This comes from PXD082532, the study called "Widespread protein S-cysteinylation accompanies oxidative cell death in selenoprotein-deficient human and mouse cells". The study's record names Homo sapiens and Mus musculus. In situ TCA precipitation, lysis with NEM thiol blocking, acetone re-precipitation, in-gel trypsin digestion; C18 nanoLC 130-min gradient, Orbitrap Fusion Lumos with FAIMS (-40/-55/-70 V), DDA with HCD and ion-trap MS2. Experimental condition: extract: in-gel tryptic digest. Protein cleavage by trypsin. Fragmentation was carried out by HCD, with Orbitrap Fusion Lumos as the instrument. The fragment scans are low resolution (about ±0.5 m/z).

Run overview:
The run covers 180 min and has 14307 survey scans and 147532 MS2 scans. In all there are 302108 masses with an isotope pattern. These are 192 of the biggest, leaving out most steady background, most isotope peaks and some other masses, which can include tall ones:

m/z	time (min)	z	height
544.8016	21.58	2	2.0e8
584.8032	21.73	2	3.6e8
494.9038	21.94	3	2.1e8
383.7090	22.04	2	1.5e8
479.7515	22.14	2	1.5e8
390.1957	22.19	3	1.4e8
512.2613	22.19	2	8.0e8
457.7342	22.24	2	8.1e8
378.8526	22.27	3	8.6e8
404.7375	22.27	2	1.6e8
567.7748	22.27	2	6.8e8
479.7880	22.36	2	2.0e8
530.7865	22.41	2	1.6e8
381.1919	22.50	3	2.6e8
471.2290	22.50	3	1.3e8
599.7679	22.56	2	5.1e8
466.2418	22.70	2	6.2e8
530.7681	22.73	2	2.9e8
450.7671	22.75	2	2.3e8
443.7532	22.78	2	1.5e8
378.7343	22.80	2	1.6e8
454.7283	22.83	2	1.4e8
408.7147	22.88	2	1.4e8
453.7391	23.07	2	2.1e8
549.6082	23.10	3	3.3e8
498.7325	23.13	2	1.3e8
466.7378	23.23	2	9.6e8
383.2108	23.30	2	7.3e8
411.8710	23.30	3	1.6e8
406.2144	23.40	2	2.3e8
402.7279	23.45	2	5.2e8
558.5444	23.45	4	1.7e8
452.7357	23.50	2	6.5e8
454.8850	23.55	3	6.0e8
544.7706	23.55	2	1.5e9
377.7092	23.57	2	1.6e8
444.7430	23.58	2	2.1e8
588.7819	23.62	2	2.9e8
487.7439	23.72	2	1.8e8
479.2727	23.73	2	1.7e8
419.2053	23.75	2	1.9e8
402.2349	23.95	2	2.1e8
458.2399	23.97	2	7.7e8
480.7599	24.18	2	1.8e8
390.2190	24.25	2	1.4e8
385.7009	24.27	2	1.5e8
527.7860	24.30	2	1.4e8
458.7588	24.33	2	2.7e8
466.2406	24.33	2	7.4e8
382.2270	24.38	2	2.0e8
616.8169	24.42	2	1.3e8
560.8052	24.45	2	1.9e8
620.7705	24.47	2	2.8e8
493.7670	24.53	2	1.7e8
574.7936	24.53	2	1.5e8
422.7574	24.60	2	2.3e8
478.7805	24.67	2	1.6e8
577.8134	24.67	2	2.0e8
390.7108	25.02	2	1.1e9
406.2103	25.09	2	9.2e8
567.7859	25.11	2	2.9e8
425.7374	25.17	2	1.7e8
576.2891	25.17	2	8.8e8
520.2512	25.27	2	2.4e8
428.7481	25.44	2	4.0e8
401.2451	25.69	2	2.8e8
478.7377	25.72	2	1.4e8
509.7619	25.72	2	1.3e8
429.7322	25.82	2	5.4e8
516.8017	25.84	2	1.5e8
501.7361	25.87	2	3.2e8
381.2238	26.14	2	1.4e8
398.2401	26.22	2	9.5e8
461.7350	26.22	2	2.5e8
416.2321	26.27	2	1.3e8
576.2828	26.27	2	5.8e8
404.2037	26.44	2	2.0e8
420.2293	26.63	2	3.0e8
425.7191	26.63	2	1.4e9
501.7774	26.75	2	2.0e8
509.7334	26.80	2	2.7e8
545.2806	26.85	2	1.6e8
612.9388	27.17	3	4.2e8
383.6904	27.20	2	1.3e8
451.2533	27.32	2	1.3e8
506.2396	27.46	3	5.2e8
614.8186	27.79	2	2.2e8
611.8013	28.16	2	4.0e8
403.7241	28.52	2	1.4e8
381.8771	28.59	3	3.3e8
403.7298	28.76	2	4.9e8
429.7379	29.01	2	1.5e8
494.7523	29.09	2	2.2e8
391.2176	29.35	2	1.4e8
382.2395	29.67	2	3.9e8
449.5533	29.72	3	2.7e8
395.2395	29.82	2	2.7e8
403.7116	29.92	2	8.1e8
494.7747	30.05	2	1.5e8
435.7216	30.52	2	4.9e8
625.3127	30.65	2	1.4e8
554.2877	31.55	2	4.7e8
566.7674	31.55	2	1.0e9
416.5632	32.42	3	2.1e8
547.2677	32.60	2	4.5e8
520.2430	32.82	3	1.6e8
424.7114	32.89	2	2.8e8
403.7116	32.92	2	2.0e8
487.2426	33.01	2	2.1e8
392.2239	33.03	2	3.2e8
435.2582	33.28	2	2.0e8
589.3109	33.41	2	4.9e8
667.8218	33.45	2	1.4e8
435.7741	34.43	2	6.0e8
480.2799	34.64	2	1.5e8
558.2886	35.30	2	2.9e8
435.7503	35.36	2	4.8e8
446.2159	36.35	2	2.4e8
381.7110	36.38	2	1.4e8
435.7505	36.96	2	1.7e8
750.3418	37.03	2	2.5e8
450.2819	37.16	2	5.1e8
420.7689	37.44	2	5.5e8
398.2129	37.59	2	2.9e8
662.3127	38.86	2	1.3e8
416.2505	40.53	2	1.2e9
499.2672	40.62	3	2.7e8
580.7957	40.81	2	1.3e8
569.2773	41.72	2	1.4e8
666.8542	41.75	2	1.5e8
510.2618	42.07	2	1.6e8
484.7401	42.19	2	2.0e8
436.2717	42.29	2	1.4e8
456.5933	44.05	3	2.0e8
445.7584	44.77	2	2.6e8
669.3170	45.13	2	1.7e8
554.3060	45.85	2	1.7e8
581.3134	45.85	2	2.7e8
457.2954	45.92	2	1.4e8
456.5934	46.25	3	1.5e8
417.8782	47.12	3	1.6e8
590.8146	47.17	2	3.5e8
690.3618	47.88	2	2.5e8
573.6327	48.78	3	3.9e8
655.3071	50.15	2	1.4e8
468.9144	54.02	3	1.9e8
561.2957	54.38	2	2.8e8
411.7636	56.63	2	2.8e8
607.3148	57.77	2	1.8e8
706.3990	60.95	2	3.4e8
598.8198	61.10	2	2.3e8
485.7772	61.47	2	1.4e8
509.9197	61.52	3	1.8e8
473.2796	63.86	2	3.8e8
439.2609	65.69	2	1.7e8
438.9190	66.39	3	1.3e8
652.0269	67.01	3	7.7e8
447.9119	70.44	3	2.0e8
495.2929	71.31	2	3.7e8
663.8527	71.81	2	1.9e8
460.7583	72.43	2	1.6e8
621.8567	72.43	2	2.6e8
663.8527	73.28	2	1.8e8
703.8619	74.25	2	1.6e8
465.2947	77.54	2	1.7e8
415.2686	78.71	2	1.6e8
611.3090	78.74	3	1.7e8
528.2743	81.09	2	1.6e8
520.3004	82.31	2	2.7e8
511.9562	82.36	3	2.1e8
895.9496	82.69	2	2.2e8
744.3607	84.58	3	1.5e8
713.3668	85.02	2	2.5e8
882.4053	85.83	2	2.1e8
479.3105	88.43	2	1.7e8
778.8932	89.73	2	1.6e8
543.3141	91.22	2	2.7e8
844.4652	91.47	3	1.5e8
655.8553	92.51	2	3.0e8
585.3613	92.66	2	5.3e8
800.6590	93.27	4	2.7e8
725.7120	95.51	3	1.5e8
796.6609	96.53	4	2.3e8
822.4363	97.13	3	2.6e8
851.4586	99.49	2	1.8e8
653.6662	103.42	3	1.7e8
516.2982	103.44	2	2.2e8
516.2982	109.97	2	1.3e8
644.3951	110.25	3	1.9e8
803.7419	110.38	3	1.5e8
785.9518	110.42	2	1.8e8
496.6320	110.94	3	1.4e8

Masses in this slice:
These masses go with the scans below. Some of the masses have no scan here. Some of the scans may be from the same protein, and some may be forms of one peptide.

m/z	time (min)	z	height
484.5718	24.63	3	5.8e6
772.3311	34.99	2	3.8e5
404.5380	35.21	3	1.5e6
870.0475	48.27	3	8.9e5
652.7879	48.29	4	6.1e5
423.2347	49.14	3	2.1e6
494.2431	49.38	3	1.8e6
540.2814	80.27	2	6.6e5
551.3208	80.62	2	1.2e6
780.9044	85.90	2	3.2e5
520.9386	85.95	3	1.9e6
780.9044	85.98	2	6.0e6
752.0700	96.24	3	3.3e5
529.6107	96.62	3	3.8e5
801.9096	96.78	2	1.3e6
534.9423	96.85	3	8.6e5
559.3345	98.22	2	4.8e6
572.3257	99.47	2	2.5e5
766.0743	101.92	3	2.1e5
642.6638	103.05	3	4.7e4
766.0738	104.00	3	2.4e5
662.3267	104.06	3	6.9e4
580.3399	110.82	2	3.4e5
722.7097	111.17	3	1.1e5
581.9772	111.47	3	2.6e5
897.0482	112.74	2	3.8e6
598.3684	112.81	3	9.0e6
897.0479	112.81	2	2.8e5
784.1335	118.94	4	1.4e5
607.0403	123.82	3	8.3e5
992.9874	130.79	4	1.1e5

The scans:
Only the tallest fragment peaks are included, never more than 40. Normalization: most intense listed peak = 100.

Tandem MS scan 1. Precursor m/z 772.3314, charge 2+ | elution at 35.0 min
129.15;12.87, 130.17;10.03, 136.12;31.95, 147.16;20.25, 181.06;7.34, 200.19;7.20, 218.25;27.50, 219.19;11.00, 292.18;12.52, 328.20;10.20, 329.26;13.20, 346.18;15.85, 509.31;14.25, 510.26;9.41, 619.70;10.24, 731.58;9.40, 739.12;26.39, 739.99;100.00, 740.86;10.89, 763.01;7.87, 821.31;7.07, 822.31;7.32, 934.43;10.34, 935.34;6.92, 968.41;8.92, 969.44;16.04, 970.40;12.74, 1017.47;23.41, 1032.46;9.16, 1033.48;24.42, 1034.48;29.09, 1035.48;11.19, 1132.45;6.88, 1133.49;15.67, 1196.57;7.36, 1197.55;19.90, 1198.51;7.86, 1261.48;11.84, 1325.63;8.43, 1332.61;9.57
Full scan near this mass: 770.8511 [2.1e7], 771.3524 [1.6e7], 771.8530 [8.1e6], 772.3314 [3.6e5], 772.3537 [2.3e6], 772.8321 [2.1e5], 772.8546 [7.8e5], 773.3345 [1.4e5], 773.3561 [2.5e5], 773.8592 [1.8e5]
Sequence: [Acetyl]-SSFYPDGGDQETAK
Estimated confidence: 35%
Lower-ranked matches: other [65%]
Fragment annotation: {"y(1)-H2O+": 129.15, "imm(Y)": 136.12, "y(1)+": 147.16, "y(2)+": 218.25, "b(3)-H2O+": 346.18, "b(4)-H2O+ or y(10)++": 509.31, "b(6)+": 739.12, "b(9)+": 968.41, "y(10)+": 1017.47, "a(11)+": 1197.55}

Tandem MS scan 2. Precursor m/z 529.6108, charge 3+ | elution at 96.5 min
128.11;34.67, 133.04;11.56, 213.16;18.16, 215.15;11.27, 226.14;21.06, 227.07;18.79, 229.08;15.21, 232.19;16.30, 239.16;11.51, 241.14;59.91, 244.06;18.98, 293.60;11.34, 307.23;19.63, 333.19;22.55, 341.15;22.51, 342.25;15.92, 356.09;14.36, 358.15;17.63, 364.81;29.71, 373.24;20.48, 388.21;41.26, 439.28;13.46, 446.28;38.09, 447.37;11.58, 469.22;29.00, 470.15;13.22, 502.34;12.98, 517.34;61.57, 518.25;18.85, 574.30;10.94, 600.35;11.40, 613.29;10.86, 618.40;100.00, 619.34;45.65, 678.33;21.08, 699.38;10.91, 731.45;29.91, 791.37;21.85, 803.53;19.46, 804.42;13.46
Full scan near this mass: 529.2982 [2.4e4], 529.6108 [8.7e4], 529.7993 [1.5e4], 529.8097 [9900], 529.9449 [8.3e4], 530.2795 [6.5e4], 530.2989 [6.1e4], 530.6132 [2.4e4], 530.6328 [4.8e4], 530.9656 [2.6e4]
Sequence: [Delta:H(2)C(2)]-VDFPQDQLTALTGR
Estimated confidence: 90%
Fragment annotation: {"a(2)+": 213.16, "y(2)-NH3+": 215.15, "y(2)+": 232.19, "b(2)+": 241.14, "y(3)+": 333.19, "b(3)+": 388.21, "y(4)+": 446.28, "y(4)+ isotope": 447.37, "y(5)+": 517.34, "y(5)+ isotope": 518.25, "y(11)++ or y(6)-H2O+": 600.35, "b(5)+": 613.29, "y(6)+": 618.40, "y(6)+ isotope": 619.34, "b(12)++": 678.33, "y(7)+ or y(13)++": 731.45}

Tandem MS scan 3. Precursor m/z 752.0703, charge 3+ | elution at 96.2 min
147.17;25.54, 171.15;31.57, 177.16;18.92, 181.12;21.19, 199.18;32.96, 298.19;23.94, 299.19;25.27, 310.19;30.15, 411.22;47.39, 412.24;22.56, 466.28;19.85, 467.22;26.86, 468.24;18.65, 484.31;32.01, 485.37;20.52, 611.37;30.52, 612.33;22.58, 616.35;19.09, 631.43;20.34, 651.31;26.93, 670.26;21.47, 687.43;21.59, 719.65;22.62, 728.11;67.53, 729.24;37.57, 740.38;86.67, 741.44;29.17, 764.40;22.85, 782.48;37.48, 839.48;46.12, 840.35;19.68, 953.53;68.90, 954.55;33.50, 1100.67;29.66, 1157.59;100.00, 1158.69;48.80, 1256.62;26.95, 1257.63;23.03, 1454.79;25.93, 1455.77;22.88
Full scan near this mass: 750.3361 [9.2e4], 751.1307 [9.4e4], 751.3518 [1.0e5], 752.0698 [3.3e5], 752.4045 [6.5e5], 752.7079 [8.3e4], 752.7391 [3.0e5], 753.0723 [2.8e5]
Sequence: LGQSVTTIPTVGFNVETVTYK
Estimated confidence: 99%
Fragment annotation: {"y(1)+": 147.17, "b(2)+": 171.15, "b(3)+": 299.19, "y(2)+": 310.19, "y(3)+": 411.22, "b(5)-H2O+": 467.22, "y(5)+": 611.37, "b(13)++": 651.31, "b(7)+": 687.43, "y(13)++": 728.11, "y(6)+": 740.38, "y(6)+ isotope": 741.44, "b(8)-H2O+": 782.48, "y(7)+": 839.48, "y(7)+ isotope": 840.35, "y(8)+": 953.53, "y(8)+ isotope": 954.55, "y(9)+": 1100.67, "y(10)+": 1157.59, "y(10)+ isotope": 1158.69, "y(11)+": 1256.62, "y(11)+ isotope": 1257.63, "y(13)+": 1454.79, "y(13)+ isotope": 1455.77}

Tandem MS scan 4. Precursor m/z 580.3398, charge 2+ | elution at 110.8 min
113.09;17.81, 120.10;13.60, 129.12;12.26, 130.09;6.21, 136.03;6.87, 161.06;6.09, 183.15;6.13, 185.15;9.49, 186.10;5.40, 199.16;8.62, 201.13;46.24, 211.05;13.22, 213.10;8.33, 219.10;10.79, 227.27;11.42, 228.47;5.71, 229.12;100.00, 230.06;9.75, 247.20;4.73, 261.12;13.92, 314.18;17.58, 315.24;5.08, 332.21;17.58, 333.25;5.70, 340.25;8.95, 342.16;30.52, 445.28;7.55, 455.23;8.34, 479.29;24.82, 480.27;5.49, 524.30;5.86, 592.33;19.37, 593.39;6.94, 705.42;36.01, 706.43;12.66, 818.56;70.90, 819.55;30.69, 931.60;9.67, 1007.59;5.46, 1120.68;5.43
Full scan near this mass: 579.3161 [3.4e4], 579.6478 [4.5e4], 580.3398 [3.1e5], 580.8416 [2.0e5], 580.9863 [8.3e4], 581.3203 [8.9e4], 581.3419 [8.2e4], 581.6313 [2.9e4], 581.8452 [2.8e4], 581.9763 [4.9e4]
Sequence: [Acetyl]-DAIILIFANK
Estimated confidence: 85%
Lower-ranked matches: other [15%]
Fragment annotation: {"imm(F)": 120.10, "y(1)-H2O+": 129.12, "a(2)+": 201.13, "b(2)-H2O+": 211.05, "b(2)+": 229.12, "y(2)+": 261.12, "a(3)+ or y(3)-H2O+": 314.18, "y(3)+": 332.21, "b(3)+": 342.16, "b(4)+": 455.23, "y(4)+": 479.29, "y(4)+ isotope": 480.27, "y(5)+": 592.33, "y(5)+ isotope": 593.39, "y(6)+": 705.42, "y(6)+ isotope": 706.43, "y(7)+": 818.56, "y(7)+ isotope": 819.55, "y(8)+": 931.60}

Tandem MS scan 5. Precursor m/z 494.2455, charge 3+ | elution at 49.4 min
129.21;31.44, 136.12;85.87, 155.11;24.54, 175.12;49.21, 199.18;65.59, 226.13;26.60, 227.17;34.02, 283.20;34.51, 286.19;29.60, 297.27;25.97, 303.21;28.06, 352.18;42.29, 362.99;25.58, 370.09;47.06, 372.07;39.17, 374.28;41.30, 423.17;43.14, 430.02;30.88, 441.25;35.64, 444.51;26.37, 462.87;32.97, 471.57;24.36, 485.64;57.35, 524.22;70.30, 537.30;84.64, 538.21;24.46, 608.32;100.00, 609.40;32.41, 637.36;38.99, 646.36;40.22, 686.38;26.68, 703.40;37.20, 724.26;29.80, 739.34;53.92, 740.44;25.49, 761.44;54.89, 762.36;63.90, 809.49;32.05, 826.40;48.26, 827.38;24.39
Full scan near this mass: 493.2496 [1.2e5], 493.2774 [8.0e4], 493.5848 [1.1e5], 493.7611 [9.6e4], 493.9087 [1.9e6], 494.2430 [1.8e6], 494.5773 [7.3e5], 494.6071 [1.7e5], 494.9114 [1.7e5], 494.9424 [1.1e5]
Sequence: [Delta:H(2)C(2)]-AGAGSATLSMAYAGAR
Estimated confidence: 90%
Fragment annotation: {"imm(Y)": 136.12, "b(2)+": 155.11, "y(1)+": 175.12, "b(3)+": 226.13, "b(4)+": 283.20, "y(3)-NH3+": 286.19, "y(3)+": 303.21, "b(5)-H2O+": 352.18, "b(9)-H2O++": 362.99, "b(5)+": 370.09, "b(9)++": 372.07, "y(4)+": 374.28, "b(6)-H2O+": 423.17, "b(6)+": 441.25, "b(7)-H2O+": 524.22, "y(5)+": 537.30, "y(5)+ isotope": 538.21, "y(6)+": 608.32, "y(6)+ isotope": 609.40, "y(7)+": 739.34, "y(7)+ isotope": 740.44, "y(8)+": 826.40, "y(8)+ isotope": 827.38}

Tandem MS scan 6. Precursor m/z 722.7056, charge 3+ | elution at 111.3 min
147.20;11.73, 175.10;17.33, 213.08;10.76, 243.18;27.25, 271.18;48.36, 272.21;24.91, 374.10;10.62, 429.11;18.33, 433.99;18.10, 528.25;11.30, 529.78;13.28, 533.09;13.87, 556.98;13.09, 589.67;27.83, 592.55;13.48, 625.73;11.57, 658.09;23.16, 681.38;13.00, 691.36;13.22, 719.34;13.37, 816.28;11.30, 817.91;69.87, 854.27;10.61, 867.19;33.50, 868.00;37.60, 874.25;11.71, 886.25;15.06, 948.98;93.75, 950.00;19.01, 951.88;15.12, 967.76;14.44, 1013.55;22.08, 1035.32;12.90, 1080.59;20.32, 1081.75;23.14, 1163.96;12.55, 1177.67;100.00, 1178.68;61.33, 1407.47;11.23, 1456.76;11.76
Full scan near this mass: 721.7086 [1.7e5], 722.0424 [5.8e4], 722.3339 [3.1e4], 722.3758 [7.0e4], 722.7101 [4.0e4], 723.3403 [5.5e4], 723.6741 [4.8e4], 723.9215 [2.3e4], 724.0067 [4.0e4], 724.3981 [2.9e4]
Sequence: [Acetyl]-VEYVFGDHPLIQFQYIR
Estimated confidence: 90%
Fragment annotation: {"y(1)+": 175.10, "a(2)+": 243.18, "b(2)+": 271.18, "b(3)+": 433.99, "b(4)+": 533.09, "y(9)++": 589.67, "y(10)++": 658.09, "b(6)-H2O+": 719.34, "y(13)++": 817.91, "y(6)+": 854.27, "y(14)++": 867.19, "y(15)++": 948.98, "y(7)+": 967.76, "y(8)+": 1080.59, "y(9)+": 1177.67, "y(9)+ isotope": 1178.68}

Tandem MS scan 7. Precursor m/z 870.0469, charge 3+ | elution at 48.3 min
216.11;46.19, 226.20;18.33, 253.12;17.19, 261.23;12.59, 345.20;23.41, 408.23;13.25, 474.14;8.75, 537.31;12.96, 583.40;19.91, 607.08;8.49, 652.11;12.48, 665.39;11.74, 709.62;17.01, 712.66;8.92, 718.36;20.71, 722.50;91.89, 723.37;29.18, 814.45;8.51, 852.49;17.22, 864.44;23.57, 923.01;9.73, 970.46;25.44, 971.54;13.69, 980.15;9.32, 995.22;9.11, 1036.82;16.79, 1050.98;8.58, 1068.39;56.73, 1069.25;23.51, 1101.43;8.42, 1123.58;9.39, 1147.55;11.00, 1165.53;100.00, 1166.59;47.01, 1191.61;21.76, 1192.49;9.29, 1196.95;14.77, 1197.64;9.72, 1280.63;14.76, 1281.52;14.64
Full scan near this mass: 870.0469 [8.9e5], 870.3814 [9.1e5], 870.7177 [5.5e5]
Sequence: SQEEPKDTFEHDPSESIDEFNK
Estimated confidence: 99%
Fragment annotation: {"b(2)+": 216.11, "y(2)+": 261.23, "b(3)+": 345.20, "y(3)+": 408.23, "b(4)+": 474.14, "y(4)+": 537.31, "y(10)++": 583.40, "y(12)++": 709.62, "y(18)+++": 712.66, "b(12)++": 722.50, "b(7)+": 814.45, "y(7)+": 852.49, "p-H2O+++": 864.44, "b(18)++": 1036.82, "y(9)+ or y(18)++": 1068.39, "b(19)++": 1101.43, "y(19)-H2O++": 1123.58, "y(10)-H2O+": 1147.55, "y(10)+": 1165.53, "y(10)+ isotope": 1166.59, "b(10)+": 1191.61, "b(10)+ isotope": 1192.49, "y(20)++": 1196.95, "y(11)+": 1280.63, "y(11)+ isotope": 1281.52}

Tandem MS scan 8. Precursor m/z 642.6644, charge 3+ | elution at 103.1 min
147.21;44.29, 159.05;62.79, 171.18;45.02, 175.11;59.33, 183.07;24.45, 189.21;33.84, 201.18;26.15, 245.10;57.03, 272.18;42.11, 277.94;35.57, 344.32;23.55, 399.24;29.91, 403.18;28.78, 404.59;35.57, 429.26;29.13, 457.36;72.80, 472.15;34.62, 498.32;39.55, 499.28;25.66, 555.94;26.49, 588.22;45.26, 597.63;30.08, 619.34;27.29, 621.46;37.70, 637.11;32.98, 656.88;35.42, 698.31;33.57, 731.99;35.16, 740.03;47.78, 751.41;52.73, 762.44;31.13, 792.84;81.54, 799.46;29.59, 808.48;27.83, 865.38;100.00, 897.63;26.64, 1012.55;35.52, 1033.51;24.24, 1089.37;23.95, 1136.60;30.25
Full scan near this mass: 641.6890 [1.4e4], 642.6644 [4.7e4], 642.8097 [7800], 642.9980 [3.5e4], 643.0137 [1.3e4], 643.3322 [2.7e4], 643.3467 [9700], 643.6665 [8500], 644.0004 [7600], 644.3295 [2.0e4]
Sequence: VVWLVSETFNYNAIDR
Estimated confidence: 99%
Fragment annotation: {"imm(W)": 159.05, "a(2)+": 171.18, "y(1)+": 175.11, "y(3)+": 403.18, "b(4)+": 498.32, "y(5)+ or b(10)++": 588.22, "y(6)+": 751.41, "b(13)++": 762.44, "y(7)+": 865.38, "y(8)+": 1012.55}

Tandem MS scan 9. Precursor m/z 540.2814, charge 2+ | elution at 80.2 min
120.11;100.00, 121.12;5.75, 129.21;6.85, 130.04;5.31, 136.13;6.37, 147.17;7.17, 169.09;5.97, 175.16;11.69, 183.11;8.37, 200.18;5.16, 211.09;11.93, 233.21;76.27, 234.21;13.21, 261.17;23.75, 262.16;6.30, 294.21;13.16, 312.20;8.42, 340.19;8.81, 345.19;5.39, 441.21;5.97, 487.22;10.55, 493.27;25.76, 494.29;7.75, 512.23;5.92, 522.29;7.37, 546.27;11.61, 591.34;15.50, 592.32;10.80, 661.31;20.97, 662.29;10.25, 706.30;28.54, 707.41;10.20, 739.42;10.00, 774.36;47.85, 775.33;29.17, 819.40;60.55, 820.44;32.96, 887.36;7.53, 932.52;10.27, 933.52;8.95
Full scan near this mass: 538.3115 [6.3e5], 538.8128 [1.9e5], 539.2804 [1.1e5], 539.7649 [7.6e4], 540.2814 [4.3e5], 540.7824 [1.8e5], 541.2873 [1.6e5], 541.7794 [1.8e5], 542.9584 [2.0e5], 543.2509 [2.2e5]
Sequence: MEIIFGQNK
Estimated confidence: 95%
Fragment annotation: {"imm(F)": 120.11, "y(1)-H2O+": 129.21, "y(1)+": 147.17, "a(2)+": 233.21, "y(2)+ or b(2)+": 261.17, "b(4)+": 487.22, "y(6)+": 706.30, "y(6)+ isotope": 707.41, "y(7)+ or b(7)+": 819.40}

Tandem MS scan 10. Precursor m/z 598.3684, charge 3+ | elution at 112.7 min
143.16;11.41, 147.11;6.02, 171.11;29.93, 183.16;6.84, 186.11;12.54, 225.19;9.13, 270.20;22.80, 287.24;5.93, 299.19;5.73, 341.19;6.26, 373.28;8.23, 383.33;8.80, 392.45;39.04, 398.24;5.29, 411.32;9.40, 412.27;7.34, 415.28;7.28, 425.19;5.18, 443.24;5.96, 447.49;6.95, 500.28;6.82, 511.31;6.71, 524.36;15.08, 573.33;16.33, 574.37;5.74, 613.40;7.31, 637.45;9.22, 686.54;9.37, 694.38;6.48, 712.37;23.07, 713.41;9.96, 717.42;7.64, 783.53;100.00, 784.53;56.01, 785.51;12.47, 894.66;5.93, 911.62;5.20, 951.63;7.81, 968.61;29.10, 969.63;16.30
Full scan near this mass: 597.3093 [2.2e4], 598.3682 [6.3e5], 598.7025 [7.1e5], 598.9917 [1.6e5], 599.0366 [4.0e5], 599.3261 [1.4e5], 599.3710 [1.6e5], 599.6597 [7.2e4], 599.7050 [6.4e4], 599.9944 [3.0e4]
Sequence: VAVLGASGGIGQPLSLLLK
Estimated confidence: 99%
Fragment annotation: {"a(2)+": 143.16, "y(1)+": 147.11, "b(2)+": 171.11, "b(3)+": 270.20, "y(5)++": 287.24, "y(3)+": 373.28, "b(4)+": 383.33, "y(7)++": 392.45, "b(6)+": 511.31, "y(5)+": 573.33, "y(5)+ isotope": 574.37, "b(8)-H2O+": 637.45, "y(6)+": 686.54, "b(9)-H2O+": 694.38, "b(9)+": 712.37, "b(9)+ isotope": 713.41, "y(7)+": 783.53, "y(7)+ isotope": 784.53, "y(8)-NH3+": 894.66, "y(8)+": 911.62, "y(9)-NH3+": 951.63, "y(9)+": 968.61, "y(9)+ isotope": 969.63}

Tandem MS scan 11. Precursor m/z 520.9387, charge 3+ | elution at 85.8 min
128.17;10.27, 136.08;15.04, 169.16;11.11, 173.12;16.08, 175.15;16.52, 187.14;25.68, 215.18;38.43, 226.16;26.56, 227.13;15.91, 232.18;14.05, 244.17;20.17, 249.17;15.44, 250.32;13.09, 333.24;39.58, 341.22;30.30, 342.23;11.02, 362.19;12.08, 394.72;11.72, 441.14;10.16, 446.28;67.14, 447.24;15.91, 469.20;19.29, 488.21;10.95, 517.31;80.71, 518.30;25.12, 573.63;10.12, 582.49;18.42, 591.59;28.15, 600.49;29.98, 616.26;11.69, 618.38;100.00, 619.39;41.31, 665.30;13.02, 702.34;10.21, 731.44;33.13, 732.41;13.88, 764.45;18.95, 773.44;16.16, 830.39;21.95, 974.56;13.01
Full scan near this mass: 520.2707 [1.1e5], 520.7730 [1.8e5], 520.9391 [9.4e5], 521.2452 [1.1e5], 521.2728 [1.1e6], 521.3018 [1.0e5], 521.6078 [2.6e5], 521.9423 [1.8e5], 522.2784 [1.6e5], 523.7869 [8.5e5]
Against scan 2, the neutral mass is about 26.02 Da lighter. Shared peaks include scan 2's y(2)+, y(3)+, y(4)+, y(5)+ and y(6)+. Shifted by that mass: scan 2's b(2)+ to 215.18, b(3)+ to 362.19.
Sequence: VDFPQDQLTALTGR
Estimated confidence: 98%
Fragment annotation: {"y(1)+": 175.15, "a(2)+": 187.14, "b(2)+": 215.18, "y(2)+": 232.18, "y(3)+": 333.24, "b(3)+": 362.19, "b(4)-H2O+": 441.14, "y(4)+": 446.28, "y(4)+ isotope": 447.24, "y(9)++": 488.21, "y(5)+": 517.31, "y(5)+ isotope": 518.30, "y(11)++": 600.49, "y(6)+": 618.38, "y(6)+ isotope": 619.39, "b(6)+": 702.34, "y(7)+ or y(13)++": 731.44, "b(7)+": 830.39, "y(9)+": 974.56}

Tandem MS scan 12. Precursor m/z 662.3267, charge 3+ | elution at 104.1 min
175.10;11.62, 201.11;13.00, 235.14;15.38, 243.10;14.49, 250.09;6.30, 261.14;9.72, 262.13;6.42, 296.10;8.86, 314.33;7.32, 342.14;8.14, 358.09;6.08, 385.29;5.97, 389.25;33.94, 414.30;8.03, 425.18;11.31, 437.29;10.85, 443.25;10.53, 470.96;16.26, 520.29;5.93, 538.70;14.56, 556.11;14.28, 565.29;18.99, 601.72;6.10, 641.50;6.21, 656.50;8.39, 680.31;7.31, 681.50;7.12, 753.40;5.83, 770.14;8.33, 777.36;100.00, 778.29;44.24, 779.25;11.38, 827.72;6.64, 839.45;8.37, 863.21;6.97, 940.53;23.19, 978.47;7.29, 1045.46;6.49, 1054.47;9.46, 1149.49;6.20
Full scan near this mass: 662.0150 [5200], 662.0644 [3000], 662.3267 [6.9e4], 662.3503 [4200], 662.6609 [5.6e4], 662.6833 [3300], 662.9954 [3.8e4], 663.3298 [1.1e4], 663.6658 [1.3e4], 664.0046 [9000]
Sequence: EALELLDFNYPDQYVR
Estimated confidence: 99%
Fragment annotation: {"y(1)+": 175.10, "b(2)+": 201.11, "b(3)-H2O+": 296.10, "b(3)+": 314.33, "y(6)++": 389.25, "b(4)-H2O+": 425.18, "y(3)+": 437.29, "b(4)+": 443.25, "y(7)++": 470.96, "y(4)+": 565.29, "p-H2O+++": 656.50, "y(5)+": 680.31, "y(6)+": 777.36, "y(6)+ isotope": 778.29, "y(7)+": 940.53, "b(9)+": 1045.46, "y(8)+": 1054.47}

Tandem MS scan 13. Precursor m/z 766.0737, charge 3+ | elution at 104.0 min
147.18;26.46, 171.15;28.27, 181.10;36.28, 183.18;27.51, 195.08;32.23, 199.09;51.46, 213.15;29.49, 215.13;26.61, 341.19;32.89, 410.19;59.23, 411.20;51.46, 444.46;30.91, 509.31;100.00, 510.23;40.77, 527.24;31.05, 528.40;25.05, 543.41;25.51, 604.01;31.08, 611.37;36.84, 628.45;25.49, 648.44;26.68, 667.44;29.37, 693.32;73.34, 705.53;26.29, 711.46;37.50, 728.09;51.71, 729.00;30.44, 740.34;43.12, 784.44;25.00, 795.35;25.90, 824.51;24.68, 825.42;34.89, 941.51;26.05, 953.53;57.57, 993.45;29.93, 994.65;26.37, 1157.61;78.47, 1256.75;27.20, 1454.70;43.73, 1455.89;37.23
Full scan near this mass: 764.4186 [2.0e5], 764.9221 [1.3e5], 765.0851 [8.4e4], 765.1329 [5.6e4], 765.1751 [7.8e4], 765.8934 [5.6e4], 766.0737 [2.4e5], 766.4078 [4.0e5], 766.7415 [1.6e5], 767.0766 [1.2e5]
Relative to scan 3, the neutral mass is about 42.01 Da heavier. Recurring here: that scan's y(3)+, y(5)+, y(6)+, y(8)+, y(10)+, y(11)+, y(13)+ and y(13)++. Shifted by that mass: scan 3's b(2)+ to 213.15, b(3)+ to 341.19.
Sequence: [Acetyl]-LGQSVTTIPTVGFNVETVTYK
Estimated confidence: 70%
Lower-ranked matches: other [30%]
Fragment annotation: {"y(1)+": 147.18, "b(3)++": 171.15, "b(2)-H2O+": 195.08, "b(2)+": 213.15, "b(3)+": 341.19, "b(4)-H2O+": 410.19, "y(3)+": 411.20, "y(4)+": 510.23, "b(5)+": 527.24, "y(5)+": 611.37, "b(6)+": 628.45, "y(13)++": 728.09, "y(6)+": 740.34, "y(14)++": 784.44, "b(8)-H2O+": 824.51, "b(8)-NH3+": 825.42, "y(8)+": 953.53, "y(10)+": 1157.61, "y(11)+": 1256.75, "y(13)+": 1454.70, "y(13)+ isotope": 1455.89}

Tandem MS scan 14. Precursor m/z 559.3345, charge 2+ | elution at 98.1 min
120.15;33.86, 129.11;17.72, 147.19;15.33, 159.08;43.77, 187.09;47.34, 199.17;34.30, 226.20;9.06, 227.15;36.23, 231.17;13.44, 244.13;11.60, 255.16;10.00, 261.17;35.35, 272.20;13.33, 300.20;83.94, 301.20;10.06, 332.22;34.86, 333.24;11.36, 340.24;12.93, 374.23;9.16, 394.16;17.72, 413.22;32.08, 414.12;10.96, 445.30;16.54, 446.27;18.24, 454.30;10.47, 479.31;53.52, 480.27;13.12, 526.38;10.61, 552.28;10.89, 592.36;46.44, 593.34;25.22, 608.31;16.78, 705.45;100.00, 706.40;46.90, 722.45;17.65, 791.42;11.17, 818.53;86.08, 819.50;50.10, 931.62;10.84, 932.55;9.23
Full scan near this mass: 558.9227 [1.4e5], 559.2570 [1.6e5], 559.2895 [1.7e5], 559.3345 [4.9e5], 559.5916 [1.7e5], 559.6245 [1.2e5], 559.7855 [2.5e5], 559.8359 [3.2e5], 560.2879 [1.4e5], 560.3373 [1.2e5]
Against scan 4, this peptide measures about 42.01 Da lighter. The peaks in common include scan 4's y(2)+, y(3)+, y(4)+, y(5)+, y(6)+, y(7)+ and y(8)+. Shifted by that mass: scan 4's b(2)+ to 187.09, b(3)+ to 300.20, b(4)+ to 413.22.
Sequence: DAIILIFANK
Estimated confidence: 98%
Fragment annotation: {"imm(F)": 120.15, "y(1)-H2O+": 129.11, "y(1)+": 147.19, "a(2)+": 159.08, "b(2)+": 187.09, "y(2)-NH3+": 244.13, "y(2)+": 261.17, "a(3)+": 272.20, "b(3)+": 300.20, "y(3)+": 332.22, "b(4)+": 413.22, "b(4)+ isotope": 414.12, "y(4)+": 479.31, "y(4)+ isotope": 480.27, "b(5)+": 526.38, "y(5)+": 592.36, "y(6)+": 705.45, "y(6)+ isotope": 706.40, "y(7)+": 818.53, "y(7)+ isotope": 819.50, "y(8)+": 931.62}

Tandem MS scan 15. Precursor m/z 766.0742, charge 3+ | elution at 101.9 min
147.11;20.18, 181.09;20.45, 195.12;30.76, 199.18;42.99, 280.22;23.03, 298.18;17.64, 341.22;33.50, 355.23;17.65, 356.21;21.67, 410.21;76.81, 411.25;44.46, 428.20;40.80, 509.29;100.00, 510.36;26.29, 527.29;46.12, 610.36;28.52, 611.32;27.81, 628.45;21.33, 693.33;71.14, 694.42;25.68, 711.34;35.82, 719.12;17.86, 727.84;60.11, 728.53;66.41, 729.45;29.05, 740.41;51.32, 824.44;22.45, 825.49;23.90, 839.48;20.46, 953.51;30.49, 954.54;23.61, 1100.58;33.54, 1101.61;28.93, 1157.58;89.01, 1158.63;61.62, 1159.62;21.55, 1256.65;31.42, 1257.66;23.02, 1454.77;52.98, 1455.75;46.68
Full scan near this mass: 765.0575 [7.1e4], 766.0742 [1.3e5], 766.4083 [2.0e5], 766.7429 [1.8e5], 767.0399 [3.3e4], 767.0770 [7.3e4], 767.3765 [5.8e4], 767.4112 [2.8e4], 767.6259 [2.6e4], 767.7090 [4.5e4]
Relative to scan 3, the neutral mass is about 42.01 Da heavier. Shared peaks include scan 3's y(6)+, y(7)+, y(8)+, y(9)+, y(10)+, y(11)+, y(13)+ and y(13)++. Moved by the same mass: that scan's b(3)+ to 341.22.
Sequence: [Acetyl]-LGQSVTTIPTVGFNVETVTYK
Estimated confidence: 85%
Lower-ranked matches: other [15%]
Fragment annotation: {"y(1)+": 147.11, "b(2)-H2O+": 195.12, "b(3)+": 341.22, "b(4)-H2O+": 410.21, "y(3)+": 411.25, "b(4)+": 428.20, "b(5)-H2O+": 509.29, "b(5)+": 527.29, "b(6)-H2O+": 610.36, "b(6)+": 628.45, "b(7)-H2O+": 711.34, "y(13)-H2O++": 719.12, "y(13)++": 727.84, "y(6)+": 740.41, "b(8)-H2O+": 824.44, "b(8)-NH3+": 825.49, "y(7)+": 839.48, "y(8)+": 953.51, "y(8)+ isotope": 954.54, "y(9)+": 1100.58, "y(9)+ isotope": 1101.61, "y(10)+": 1157.58, "y(10)+ isotope": 1158.63, "y(11)+": 1256.65, "y(11)+ isotope": 1257.66, "y(13)+": 1454.77, "y(13)+ isotope": 1455.75}

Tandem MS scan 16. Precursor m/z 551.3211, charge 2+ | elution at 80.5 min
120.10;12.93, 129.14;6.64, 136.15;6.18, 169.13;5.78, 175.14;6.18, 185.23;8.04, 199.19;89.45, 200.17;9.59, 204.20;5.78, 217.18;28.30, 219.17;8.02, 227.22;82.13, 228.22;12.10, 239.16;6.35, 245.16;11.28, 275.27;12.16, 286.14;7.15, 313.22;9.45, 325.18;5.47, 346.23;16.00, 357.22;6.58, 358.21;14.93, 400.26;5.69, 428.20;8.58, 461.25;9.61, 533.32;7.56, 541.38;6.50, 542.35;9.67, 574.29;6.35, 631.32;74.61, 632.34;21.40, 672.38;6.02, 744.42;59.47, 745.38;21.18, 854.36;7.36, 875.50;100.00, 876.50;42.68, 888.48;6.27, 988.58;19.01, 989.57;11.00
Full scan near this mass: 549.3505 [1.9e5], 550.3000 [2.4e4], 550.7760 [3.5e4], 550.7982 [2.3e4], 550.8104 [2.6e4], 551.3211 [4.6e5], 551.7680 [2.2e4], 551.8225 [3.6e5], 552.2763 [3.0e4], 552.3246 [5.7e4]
Sequence: ILMLGLDAAGK
Estimated confidence: 99%
Fragment annotation: {"y(1)-H2O+": 129.14, "a(2)+": 199.19, "y(2)+": 204.20, "b(2)+": 227.22, "y(3)+": 275.27, "y(4)+": 346.23, "b(3)+": 358.21, "y(5)+": 461.25, "p-H2O++": 542.35, "y(6)+": 574.29, "y(7)+": 631.32, "y(7)+ isotope": 632.34, "y(8)+": 744.42, "y(8)+ isotope": 745.38, "y(9)+": 875.50, "y(9)+ isotope": 876.50, "y(10)+": 988.58, "y(10)+ isotope": 989.57}

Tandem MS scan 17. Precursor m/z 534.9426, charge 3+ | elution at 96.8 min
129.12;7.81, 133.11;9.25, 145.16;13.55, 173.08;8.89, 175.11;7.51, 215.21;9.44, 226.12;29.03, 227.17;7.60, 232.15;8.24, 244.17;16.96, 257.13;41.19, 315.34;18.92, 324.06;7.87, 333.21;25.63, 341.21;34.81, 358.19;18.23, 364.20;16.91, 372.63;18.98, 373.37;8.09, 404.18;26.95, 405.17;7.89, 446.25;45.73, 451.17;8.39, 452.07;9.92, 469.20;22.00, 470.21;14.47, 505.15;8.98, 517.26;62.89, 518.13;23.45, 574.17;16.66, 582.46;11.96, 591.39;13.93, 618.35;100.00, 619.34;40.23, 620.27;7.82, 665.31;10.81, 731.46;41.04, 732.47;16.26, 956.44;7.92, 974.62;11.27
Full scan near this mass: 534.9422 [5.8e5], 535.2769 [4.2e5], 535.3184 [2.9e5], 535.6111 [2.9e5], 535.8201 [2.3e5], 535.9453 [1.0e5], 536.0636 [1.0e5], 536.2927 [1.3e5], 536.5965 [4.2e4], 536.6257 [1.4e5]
Compared with scan 11, the neutral mass is about 42.01 Da heavier. Shared peaks include scan 11's y(1)+, y(2)+, y(3)+, y(4)+, y(5)+, y(6)+ and y(9)+. Shifted by that mass: scan 11's b(2)+ to 257.13, b(3)+ to 404.18.
Sequence: [Acetyl]-VDFPQDQLTALTGR
Estimated confidence: 85%
Lower-ranked matches: other [15%]
Fragment annotation: {"b(2)++": 129.12, "y(1)+": 175.11, "y(2)+": 232.15, "b(2)+": 257.13, "y(3)+": 333.21, "b(6)++": 372.63, "b(3)+": 404.18, "b(3)+ isotope": 405.17, "y(4)+": 446.25, "y(5)+": 517.26, "y(5)+ isotope": 518.13, "y(11)-H2O++": 591.39, "y(6)+": 618.35, "y(6)+ isotope": 619.34, "y(12)-NH3++ or y(12)-H2O++": 665.31, "y(7)+ or y(13)++": 731.46, "y(9)-H2O+": 956.44, "y(9)+": 974.62}

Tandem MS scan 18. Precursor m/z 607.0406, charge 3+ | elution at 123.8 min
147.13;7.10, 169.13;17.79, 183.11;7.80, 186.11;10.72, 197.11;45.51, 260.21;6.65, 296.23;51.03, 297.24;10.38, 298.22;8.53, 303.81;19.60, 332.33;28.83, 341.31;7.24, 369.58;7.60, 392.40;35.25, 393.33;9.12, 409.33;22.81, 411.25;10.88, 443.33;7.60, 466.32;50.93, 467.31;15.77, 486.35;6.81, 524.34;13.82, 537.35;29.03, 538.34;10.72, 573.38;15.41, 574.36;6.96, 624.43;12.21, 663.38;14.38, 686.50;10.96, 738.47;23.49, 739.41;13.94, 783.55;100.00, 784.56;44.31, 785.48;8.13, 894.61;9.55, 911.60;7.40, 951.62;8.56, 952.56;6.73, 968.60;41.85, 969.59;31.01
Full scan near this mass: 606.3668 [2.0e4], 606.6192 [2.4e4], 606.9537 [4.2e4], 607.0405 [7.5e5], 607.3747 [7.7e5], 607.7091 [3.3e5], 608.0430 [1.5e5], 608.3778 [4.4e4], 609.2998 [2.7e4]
Compared with scan 10, the neutral mass is about 26.02 Da heavier. Recurring here: that scan's y(1)+, y(5)+, y(6)+, y(7)+, y(7)++, y(8)+ and y(9)+. Moved by the same mass: that scan's b(2)+ to 197.11, b(3)+ to 296.23, b(4)+ to 409.33, b(6)+ to 537.35, b(9)+ to 738.47.
Sequence: [Delta:H(2)C(2)]-VAVLGASGGIGQPLSLLLK
Estimated confidence: 90%
Fragment annotation: {"y(1)+": 147.13, "a(2)+": 169.13, "b(2)+": 197.11, "y(2)+": 260.21, "b(3)+": 296.23, "b(8)++": 341.31, "b(9)++": 369.58, "y(7)++": 392.40, "b(4)+": 409.33, "b(5)+": 466.32, "b(5)+ isotope": 467.31, "y(4)+": 486.35, "b(6)+": 537.35, "b(6)+ isotope": 538.34, "y(5)+": 573.38, "y(5)+ isotope": 574.36, "b(7)+": 624.43, "b(8)-H2O+": 663.38, "y(6)+": 686.50, "b(9)+": 738.47, "b(9)+ isotope": 739.41, "y(7)+": 783.55, "y(7)+ isotope": 784.56, "y(8)-NH3+": 894.61, "y(8)+": 911.60, "y(9)-NH3+": 951.62, "y(9)+": 968.60, "y(9)+ isotope": 969.59}

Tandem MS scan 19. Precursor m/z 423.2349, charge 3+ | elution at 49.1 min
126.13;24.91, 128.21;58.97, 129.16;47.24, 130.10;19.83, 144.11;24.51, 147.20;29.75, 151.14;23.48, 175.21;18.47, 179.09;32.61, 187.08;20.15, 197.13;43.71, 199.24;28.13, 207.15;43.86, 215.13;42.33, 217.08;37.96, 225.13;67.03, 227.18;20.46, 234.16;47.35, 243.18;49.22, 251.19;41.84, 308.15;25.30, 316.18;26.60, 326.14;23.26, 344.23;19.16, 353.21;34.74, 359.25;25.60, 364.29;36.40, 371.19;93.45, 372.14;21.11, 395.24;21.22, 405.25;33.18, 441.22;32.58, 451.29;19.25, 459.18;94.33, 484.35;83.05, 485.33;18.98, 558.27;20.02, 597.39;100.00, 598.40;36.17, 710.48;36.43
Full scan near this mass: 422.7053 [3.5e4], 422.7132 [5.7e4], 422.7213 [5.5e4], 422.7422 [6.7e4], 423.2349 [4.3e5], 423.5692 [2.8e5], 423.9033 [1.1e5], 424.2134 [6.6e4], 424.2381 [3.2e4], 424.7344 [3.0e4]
Sequence: not identified

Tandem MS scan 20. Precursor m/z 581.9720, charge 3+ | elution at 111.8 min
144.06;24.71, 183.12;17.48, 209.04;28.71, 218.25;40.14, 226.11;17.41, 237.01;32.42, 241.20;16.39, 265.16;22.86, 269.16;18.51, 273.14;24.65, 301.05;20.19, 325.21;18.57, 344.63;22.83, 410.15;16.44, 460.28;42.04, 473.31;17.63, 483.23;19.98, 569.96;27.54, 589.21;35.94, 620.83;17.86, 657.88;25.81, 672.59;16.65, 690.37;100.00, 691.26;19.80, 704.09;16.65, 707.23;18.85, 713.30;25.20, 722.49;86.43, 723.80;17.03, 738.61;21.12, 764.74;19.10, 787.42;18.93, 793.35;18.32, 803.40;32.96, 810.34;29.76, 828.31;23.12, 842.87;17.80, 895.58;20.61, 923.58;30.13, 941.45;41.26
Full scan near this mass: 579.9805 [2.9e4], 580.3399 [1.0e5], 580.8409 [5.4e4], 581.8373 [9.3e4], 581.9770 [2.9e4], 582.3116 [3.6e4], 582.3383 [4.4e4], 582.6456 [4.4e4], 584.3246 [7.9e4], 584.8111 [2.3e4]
Sequence: [Acetyl]-EEELREILTELEAK
Estimated confidence: 85%
Lower-ranked matches: other [15%]
Fragment annotation: {"a(1)+": 144.06, "y(2)+": 218.25, "a(2)+": 273.14, "b(2)+": 301.05, "y(4)+": 460.28, "y(5)+": 589.21, "y(11)++": 657.88, "y(6)+": 690.37, "y(6)+ isotope": 691.26, "y(12)++": 722.49, "y(13)++": 787.42, "y(7)+": 803.40, "b(6)-H2O+": 810.34, "b(6)+": 828.31, "b(7)+": 941.45}

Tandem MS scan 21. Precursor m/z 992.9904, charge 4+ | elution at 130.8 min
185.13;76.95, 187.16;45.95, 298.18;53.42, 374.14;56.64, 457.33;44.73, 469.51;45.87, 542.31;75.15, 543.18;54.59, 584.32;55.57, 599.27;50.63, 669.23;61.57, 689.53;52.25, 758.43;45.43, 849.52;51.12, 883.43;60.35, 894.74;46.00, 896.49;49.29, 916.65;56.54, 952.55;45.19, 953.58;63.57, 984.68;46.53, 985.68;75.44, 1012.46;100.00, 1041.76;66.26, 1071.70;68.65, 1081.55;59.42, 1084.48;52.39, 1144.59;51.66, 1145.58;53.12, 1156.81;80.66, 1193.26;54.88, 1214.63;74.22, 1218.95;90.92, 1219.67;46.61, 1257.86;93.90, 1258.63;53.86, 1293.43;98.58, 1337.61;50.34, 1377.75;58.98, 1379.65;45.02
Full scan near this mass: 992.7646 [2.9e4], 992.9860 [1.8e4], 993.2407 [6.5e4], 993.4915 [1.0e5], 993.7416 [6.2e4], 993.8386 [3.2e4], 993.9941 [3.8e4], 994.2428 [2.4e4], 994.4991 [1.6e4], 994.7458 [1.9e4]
Sequence: VSLDPELEEALTSASDTELC[Nethylmaleimide]DLAAILGM[Oxidation]HNLITNTK
Estimated confidence: 90%
Fragment annotation: {"b(2)+": 187.16, "y(6)+": 689.53, "b(8)+": 883.43, "b(9)+": 1012.46, "y(18)++": 1041.76, "y(10)+": 1144.59, "y(20)++": 1156.81, "y(22)++ or y(11)+": 1257.86, "y(23)++": 1293.43}

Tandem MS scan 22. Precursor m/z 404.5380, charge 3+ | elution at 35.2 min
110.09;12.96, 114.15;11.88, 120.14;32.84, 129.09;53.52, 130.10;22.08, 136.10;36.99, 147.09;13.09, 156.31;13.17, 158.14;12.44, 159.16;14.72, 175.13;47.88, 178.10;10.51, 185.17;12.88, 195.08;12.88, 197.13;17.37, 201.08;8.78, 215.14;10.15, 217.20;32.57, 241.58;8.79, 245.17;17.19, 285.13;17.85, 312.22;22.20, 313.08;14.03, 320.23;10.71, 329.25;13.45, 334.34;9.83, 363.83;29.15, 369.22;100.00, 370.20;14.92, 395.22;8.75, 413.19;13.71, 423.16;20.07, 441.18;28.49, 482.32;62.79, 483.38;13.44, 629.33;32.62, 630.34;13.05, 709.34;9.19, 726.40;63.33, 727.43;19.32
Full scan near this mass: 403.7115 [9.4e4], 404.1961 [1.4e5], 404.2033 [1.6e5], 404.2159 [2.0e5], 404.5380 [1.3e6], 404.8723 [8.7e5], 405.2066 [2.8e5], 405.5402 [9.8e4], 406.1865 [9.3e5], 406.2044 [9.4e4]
Sequence: C[Nethylmaleimide]EKPFLGHR
Estimated confidence: 99%
Fragment annotation: {"imm(H)": 110.09, "imm(F)": 120.14, "y(1)-NH3+": 158.14, "y(1)+": 175.13, "y(3)++": 185.17, "a(1)+": 201.08, "y(4)++": 241.58, "y(2)+": 312.22, "y(6)++": 363.83, "y(3)+": 369.22, "y(3)+ isotope": 370.20, "b(6)-H2O++": 413.19, "y(4)+": 482.32, "y(4)+ isotope": 483.38, "y(5)+": 629.33, "y(5)+ isotope": 630.34, "y(6)+": 726.40, "y(6)+ isotope": 727.43}

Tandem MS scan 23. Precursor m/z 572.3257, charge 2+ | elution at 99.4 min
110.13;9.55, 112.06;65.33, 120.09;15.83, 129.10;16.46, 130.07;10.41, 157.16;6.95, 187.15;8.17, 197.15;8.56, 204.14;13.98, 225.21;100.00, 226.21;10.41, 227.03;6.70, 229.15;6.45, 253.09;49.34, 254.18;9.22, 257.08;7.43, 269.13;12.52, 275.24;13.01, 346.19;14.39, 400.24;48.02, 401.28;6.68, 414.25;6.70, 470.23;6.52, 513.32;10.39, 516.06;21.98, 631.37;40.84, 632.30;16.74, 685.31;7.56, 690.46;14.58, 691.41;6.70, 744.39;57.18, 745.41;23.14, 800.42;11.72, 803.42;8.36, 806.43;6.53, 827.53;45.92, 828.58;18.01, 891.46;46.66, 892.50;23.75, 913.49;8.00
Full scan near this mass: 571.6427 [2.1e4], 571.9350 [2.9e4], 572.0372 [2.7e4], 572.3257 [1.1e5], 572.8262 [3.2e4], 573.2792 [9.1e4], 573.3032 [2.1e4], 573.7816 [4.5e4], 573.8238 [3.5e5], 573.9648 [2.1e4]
Relative to scan 16, the neutral mass is about 42.01 Da heavier. The peaks in common include scan 16's y(2)+, y(3)+, y(4)+, y(7)+ and y(8)+. Moved by the same mass: that scan's b(3)+ to 400.24.
Sequence: [Delta:H(2)C(2)]-ILM[Oxidation]LGLDAAGK
Estimated confidence: 75%
Lower-ranked matches: other [25%]
Fragment annotation: {"a(1)+": 112.06, "y(1)-H2O+": 129.10, "y(2)-NH3+": 187.15, "y(2)+": 204.14, "a(2)+": 225.21, "b(2)+": 253.09, "y(3)-H2O+": 257.08, "y(3)+": 275.24, "y(4)+": 346.19, "b(3)+": 400.24, "b(3)+ isotope": 401.28, "b(4)+": 513.32, "y(7)+": 631.37, "y(7)+ isotope": 632.30, "y(8)+": 744.39, "y(8)+ isotope": 745.41, "y(9)+": 891.46, "y(9)+ isotope": 892.50}

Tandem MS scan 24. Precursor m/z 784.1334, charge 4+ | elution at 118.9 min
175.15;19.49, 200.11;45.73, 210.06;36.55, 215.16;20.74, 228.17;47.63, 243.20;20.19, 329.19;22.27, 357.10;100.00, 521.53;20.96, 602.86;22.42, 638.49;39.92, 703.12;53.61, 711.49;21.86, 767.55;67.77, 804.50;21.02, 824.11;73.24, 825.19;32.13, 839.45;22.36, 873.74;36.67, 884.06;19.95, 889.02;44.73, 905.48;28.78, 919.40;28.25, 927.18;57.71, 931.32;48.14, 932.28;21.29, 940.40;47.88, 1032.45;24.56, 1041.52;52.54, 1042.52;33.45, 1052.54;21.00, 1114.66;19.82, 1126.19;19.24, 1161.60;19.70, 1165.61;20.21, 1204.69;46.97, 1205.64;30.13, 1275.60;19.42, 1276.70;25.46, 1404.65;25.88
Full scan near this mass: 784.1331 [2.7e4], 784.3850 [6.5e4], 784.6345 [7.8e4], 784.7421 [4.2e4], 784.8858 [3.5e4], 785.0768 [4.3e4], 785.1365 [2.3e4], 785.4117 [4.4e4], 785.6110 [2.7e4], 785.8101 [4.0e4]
Sequence: [Acetyl]-NAEIGNKDFELDVLEEAYTTEHWLVR
Estimated confidence: 80%
Lower-ranked matches: other [20%]
Fragment annotation: {"y(1)+": 175.15, "a(2)+": 200.11, "b(2)-H2O+": 210.06, "b(2)+": 228.17, "a(3)+": 329.19, "b(3)+": 357.10, "y(8)++": 521.53, "y(9)++": 602.86, "y(10)++": 638.49, "y(11)++": 703.12, "y(12)++": 767.55, "y(13)++": 824.11, "y(6)+": 839.45, "y(14)++": 873.74, "y(22)+++": 889.02, "y(15)++": 931.32, "y(7)+": 940.40, "y(8)+": 1041.52, "y(8)+ isotope": 1042.52, "y(9)+": 1204.69, "y(9)+ isotope": 1205.64, "y(10)+": 1275.60, "y(11)+": 1404.65}

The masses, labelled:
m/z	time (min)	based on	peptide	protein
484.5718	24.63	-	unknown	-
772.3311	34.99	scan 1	[Acetyl]-SSFYPDGGDQETAK (only a guess)	BCLAF1, if the peptide is right
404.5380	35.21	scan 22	C[Nethylmaleimide]EKPFLGHR	LIMS1 (or a close relative)
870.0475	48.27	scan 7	SQEEPKDTFEHDPSESIDEFNK	BCLAF1
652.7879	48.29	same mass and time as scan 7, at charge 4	SQEEPKDTFEHDPSESIDEFNK	BCLAF1
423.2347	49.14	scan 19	unknown	-
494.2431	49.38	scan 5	[Delta:H(2)C(2)]-AGAGSATLSMAYAGAR	MDH2
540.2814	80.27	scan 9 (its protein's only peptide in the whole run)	MEIIFGQNK	Bco1 (rests on one peptide)
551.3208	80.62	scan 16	ILMLGLDAAGK	ARF6
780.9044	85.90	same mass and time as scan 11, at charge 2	VDFPQDQLTALTGR	MDH2
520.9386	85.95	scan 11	VDFPQDQLTALTGR	MDH2
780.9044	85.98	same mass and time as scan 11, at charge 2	VDFPQDQLTALTGR	MDH2
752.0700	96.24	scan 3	LGQSVTTIPTVGFNVETVTYK	ARF6
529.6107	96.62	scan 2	[Delta:H(2)C(2)]-VDFPQDQLTALTGR	MDH2
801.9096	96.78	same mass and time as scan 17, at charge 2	[Acetyl]-VDFPQDQLTALTGR	MDH2
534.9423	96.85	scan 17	[Acetyl]-VDFPQDQLTALTGR	MDH2
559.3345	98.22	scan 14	DAIILIFANK	ARF6 (or a close relative)
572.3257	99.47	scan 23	[Delta:H(2)C(2)]-ILM[Oxidation]LGLDAAGK (uncertain)	ARF6, if the peptide is right
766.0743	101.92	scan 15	[Acetyl]-LGQSVTTIPTVGFNVETVTYK	ARF6
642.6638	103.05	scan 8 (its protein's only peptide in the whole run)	VVWLVSETFNYNAIDR	PI4K2B (rests on one peptide)
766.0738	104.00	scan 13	[Acetyl]-LGQSVTTIPTVGFNVETVTYK (uncertain)	ARF6, if the peptide is right
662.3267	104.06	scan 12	EALELLDFNYPDQYVR	PIK3CB
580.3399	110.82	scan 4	[Acetyl]-DAIILIFANK	ARF6 (or a close relative)
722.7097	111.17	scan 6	[Acetyl]-VEYVFGDHPLIQFQYIR	PIK3CB
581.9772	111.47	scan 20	[Acetyl]-EEELREILTELEAK	LRSAM1
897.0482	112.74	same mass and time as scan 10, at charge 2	VAVLGASGGIGQPLSLLLK	MDH2
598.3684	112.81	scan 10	VAVLGASGGIGQPLSLLLK	MDH2
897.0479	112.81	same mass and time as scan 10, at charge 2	VAVLGASGGIGQPLSLLLK	MDH2
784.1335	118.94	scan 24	[Acetyl]-NAEIGNKDFELDVLEEAYTTEHWLVR (uncertain)	STT3A, if the peptide is right
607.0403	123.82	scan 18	[Delta:H(2)C(2)]-VAVLGASGGIGQPLSLLLK	MDH2
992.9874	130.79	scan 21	VSLDPELEEALTSASDTELC[Nethylmaleimide]DLAAILGM[Oxidation]HNLITNTK	TMOD3

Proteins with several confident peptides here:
- Scans 2, 5, 10, 11, 17 and 18: 3 peptides of Malate dehydrogenase, mitochondrial (MDH2, P40926, Homo sapiens). These scans cover residues 27-45, 216-229 and 242-257 of its 338 residues.
- Scans 3, 4, 14, 15 and 16: 3 peptides of ADP-ribosylation factor 6 (ARF6, P62330, Homo sapiens). These scans cover residues 16-26, 35-55 and 114-123 of its 175 residues. 1 of the peptides could also come from a close relative. Scans 13 and 23 may belong here too.
- Scans 6 and 12: 2 peptides of Phosphatidylinositol 4,5-bisphosphate 3-kinase catalytic subunit beta isoform (PIK3CB, P42338, Homo sapiens). These scans cover residues 254-270 and 605-620 of its 1070 residues.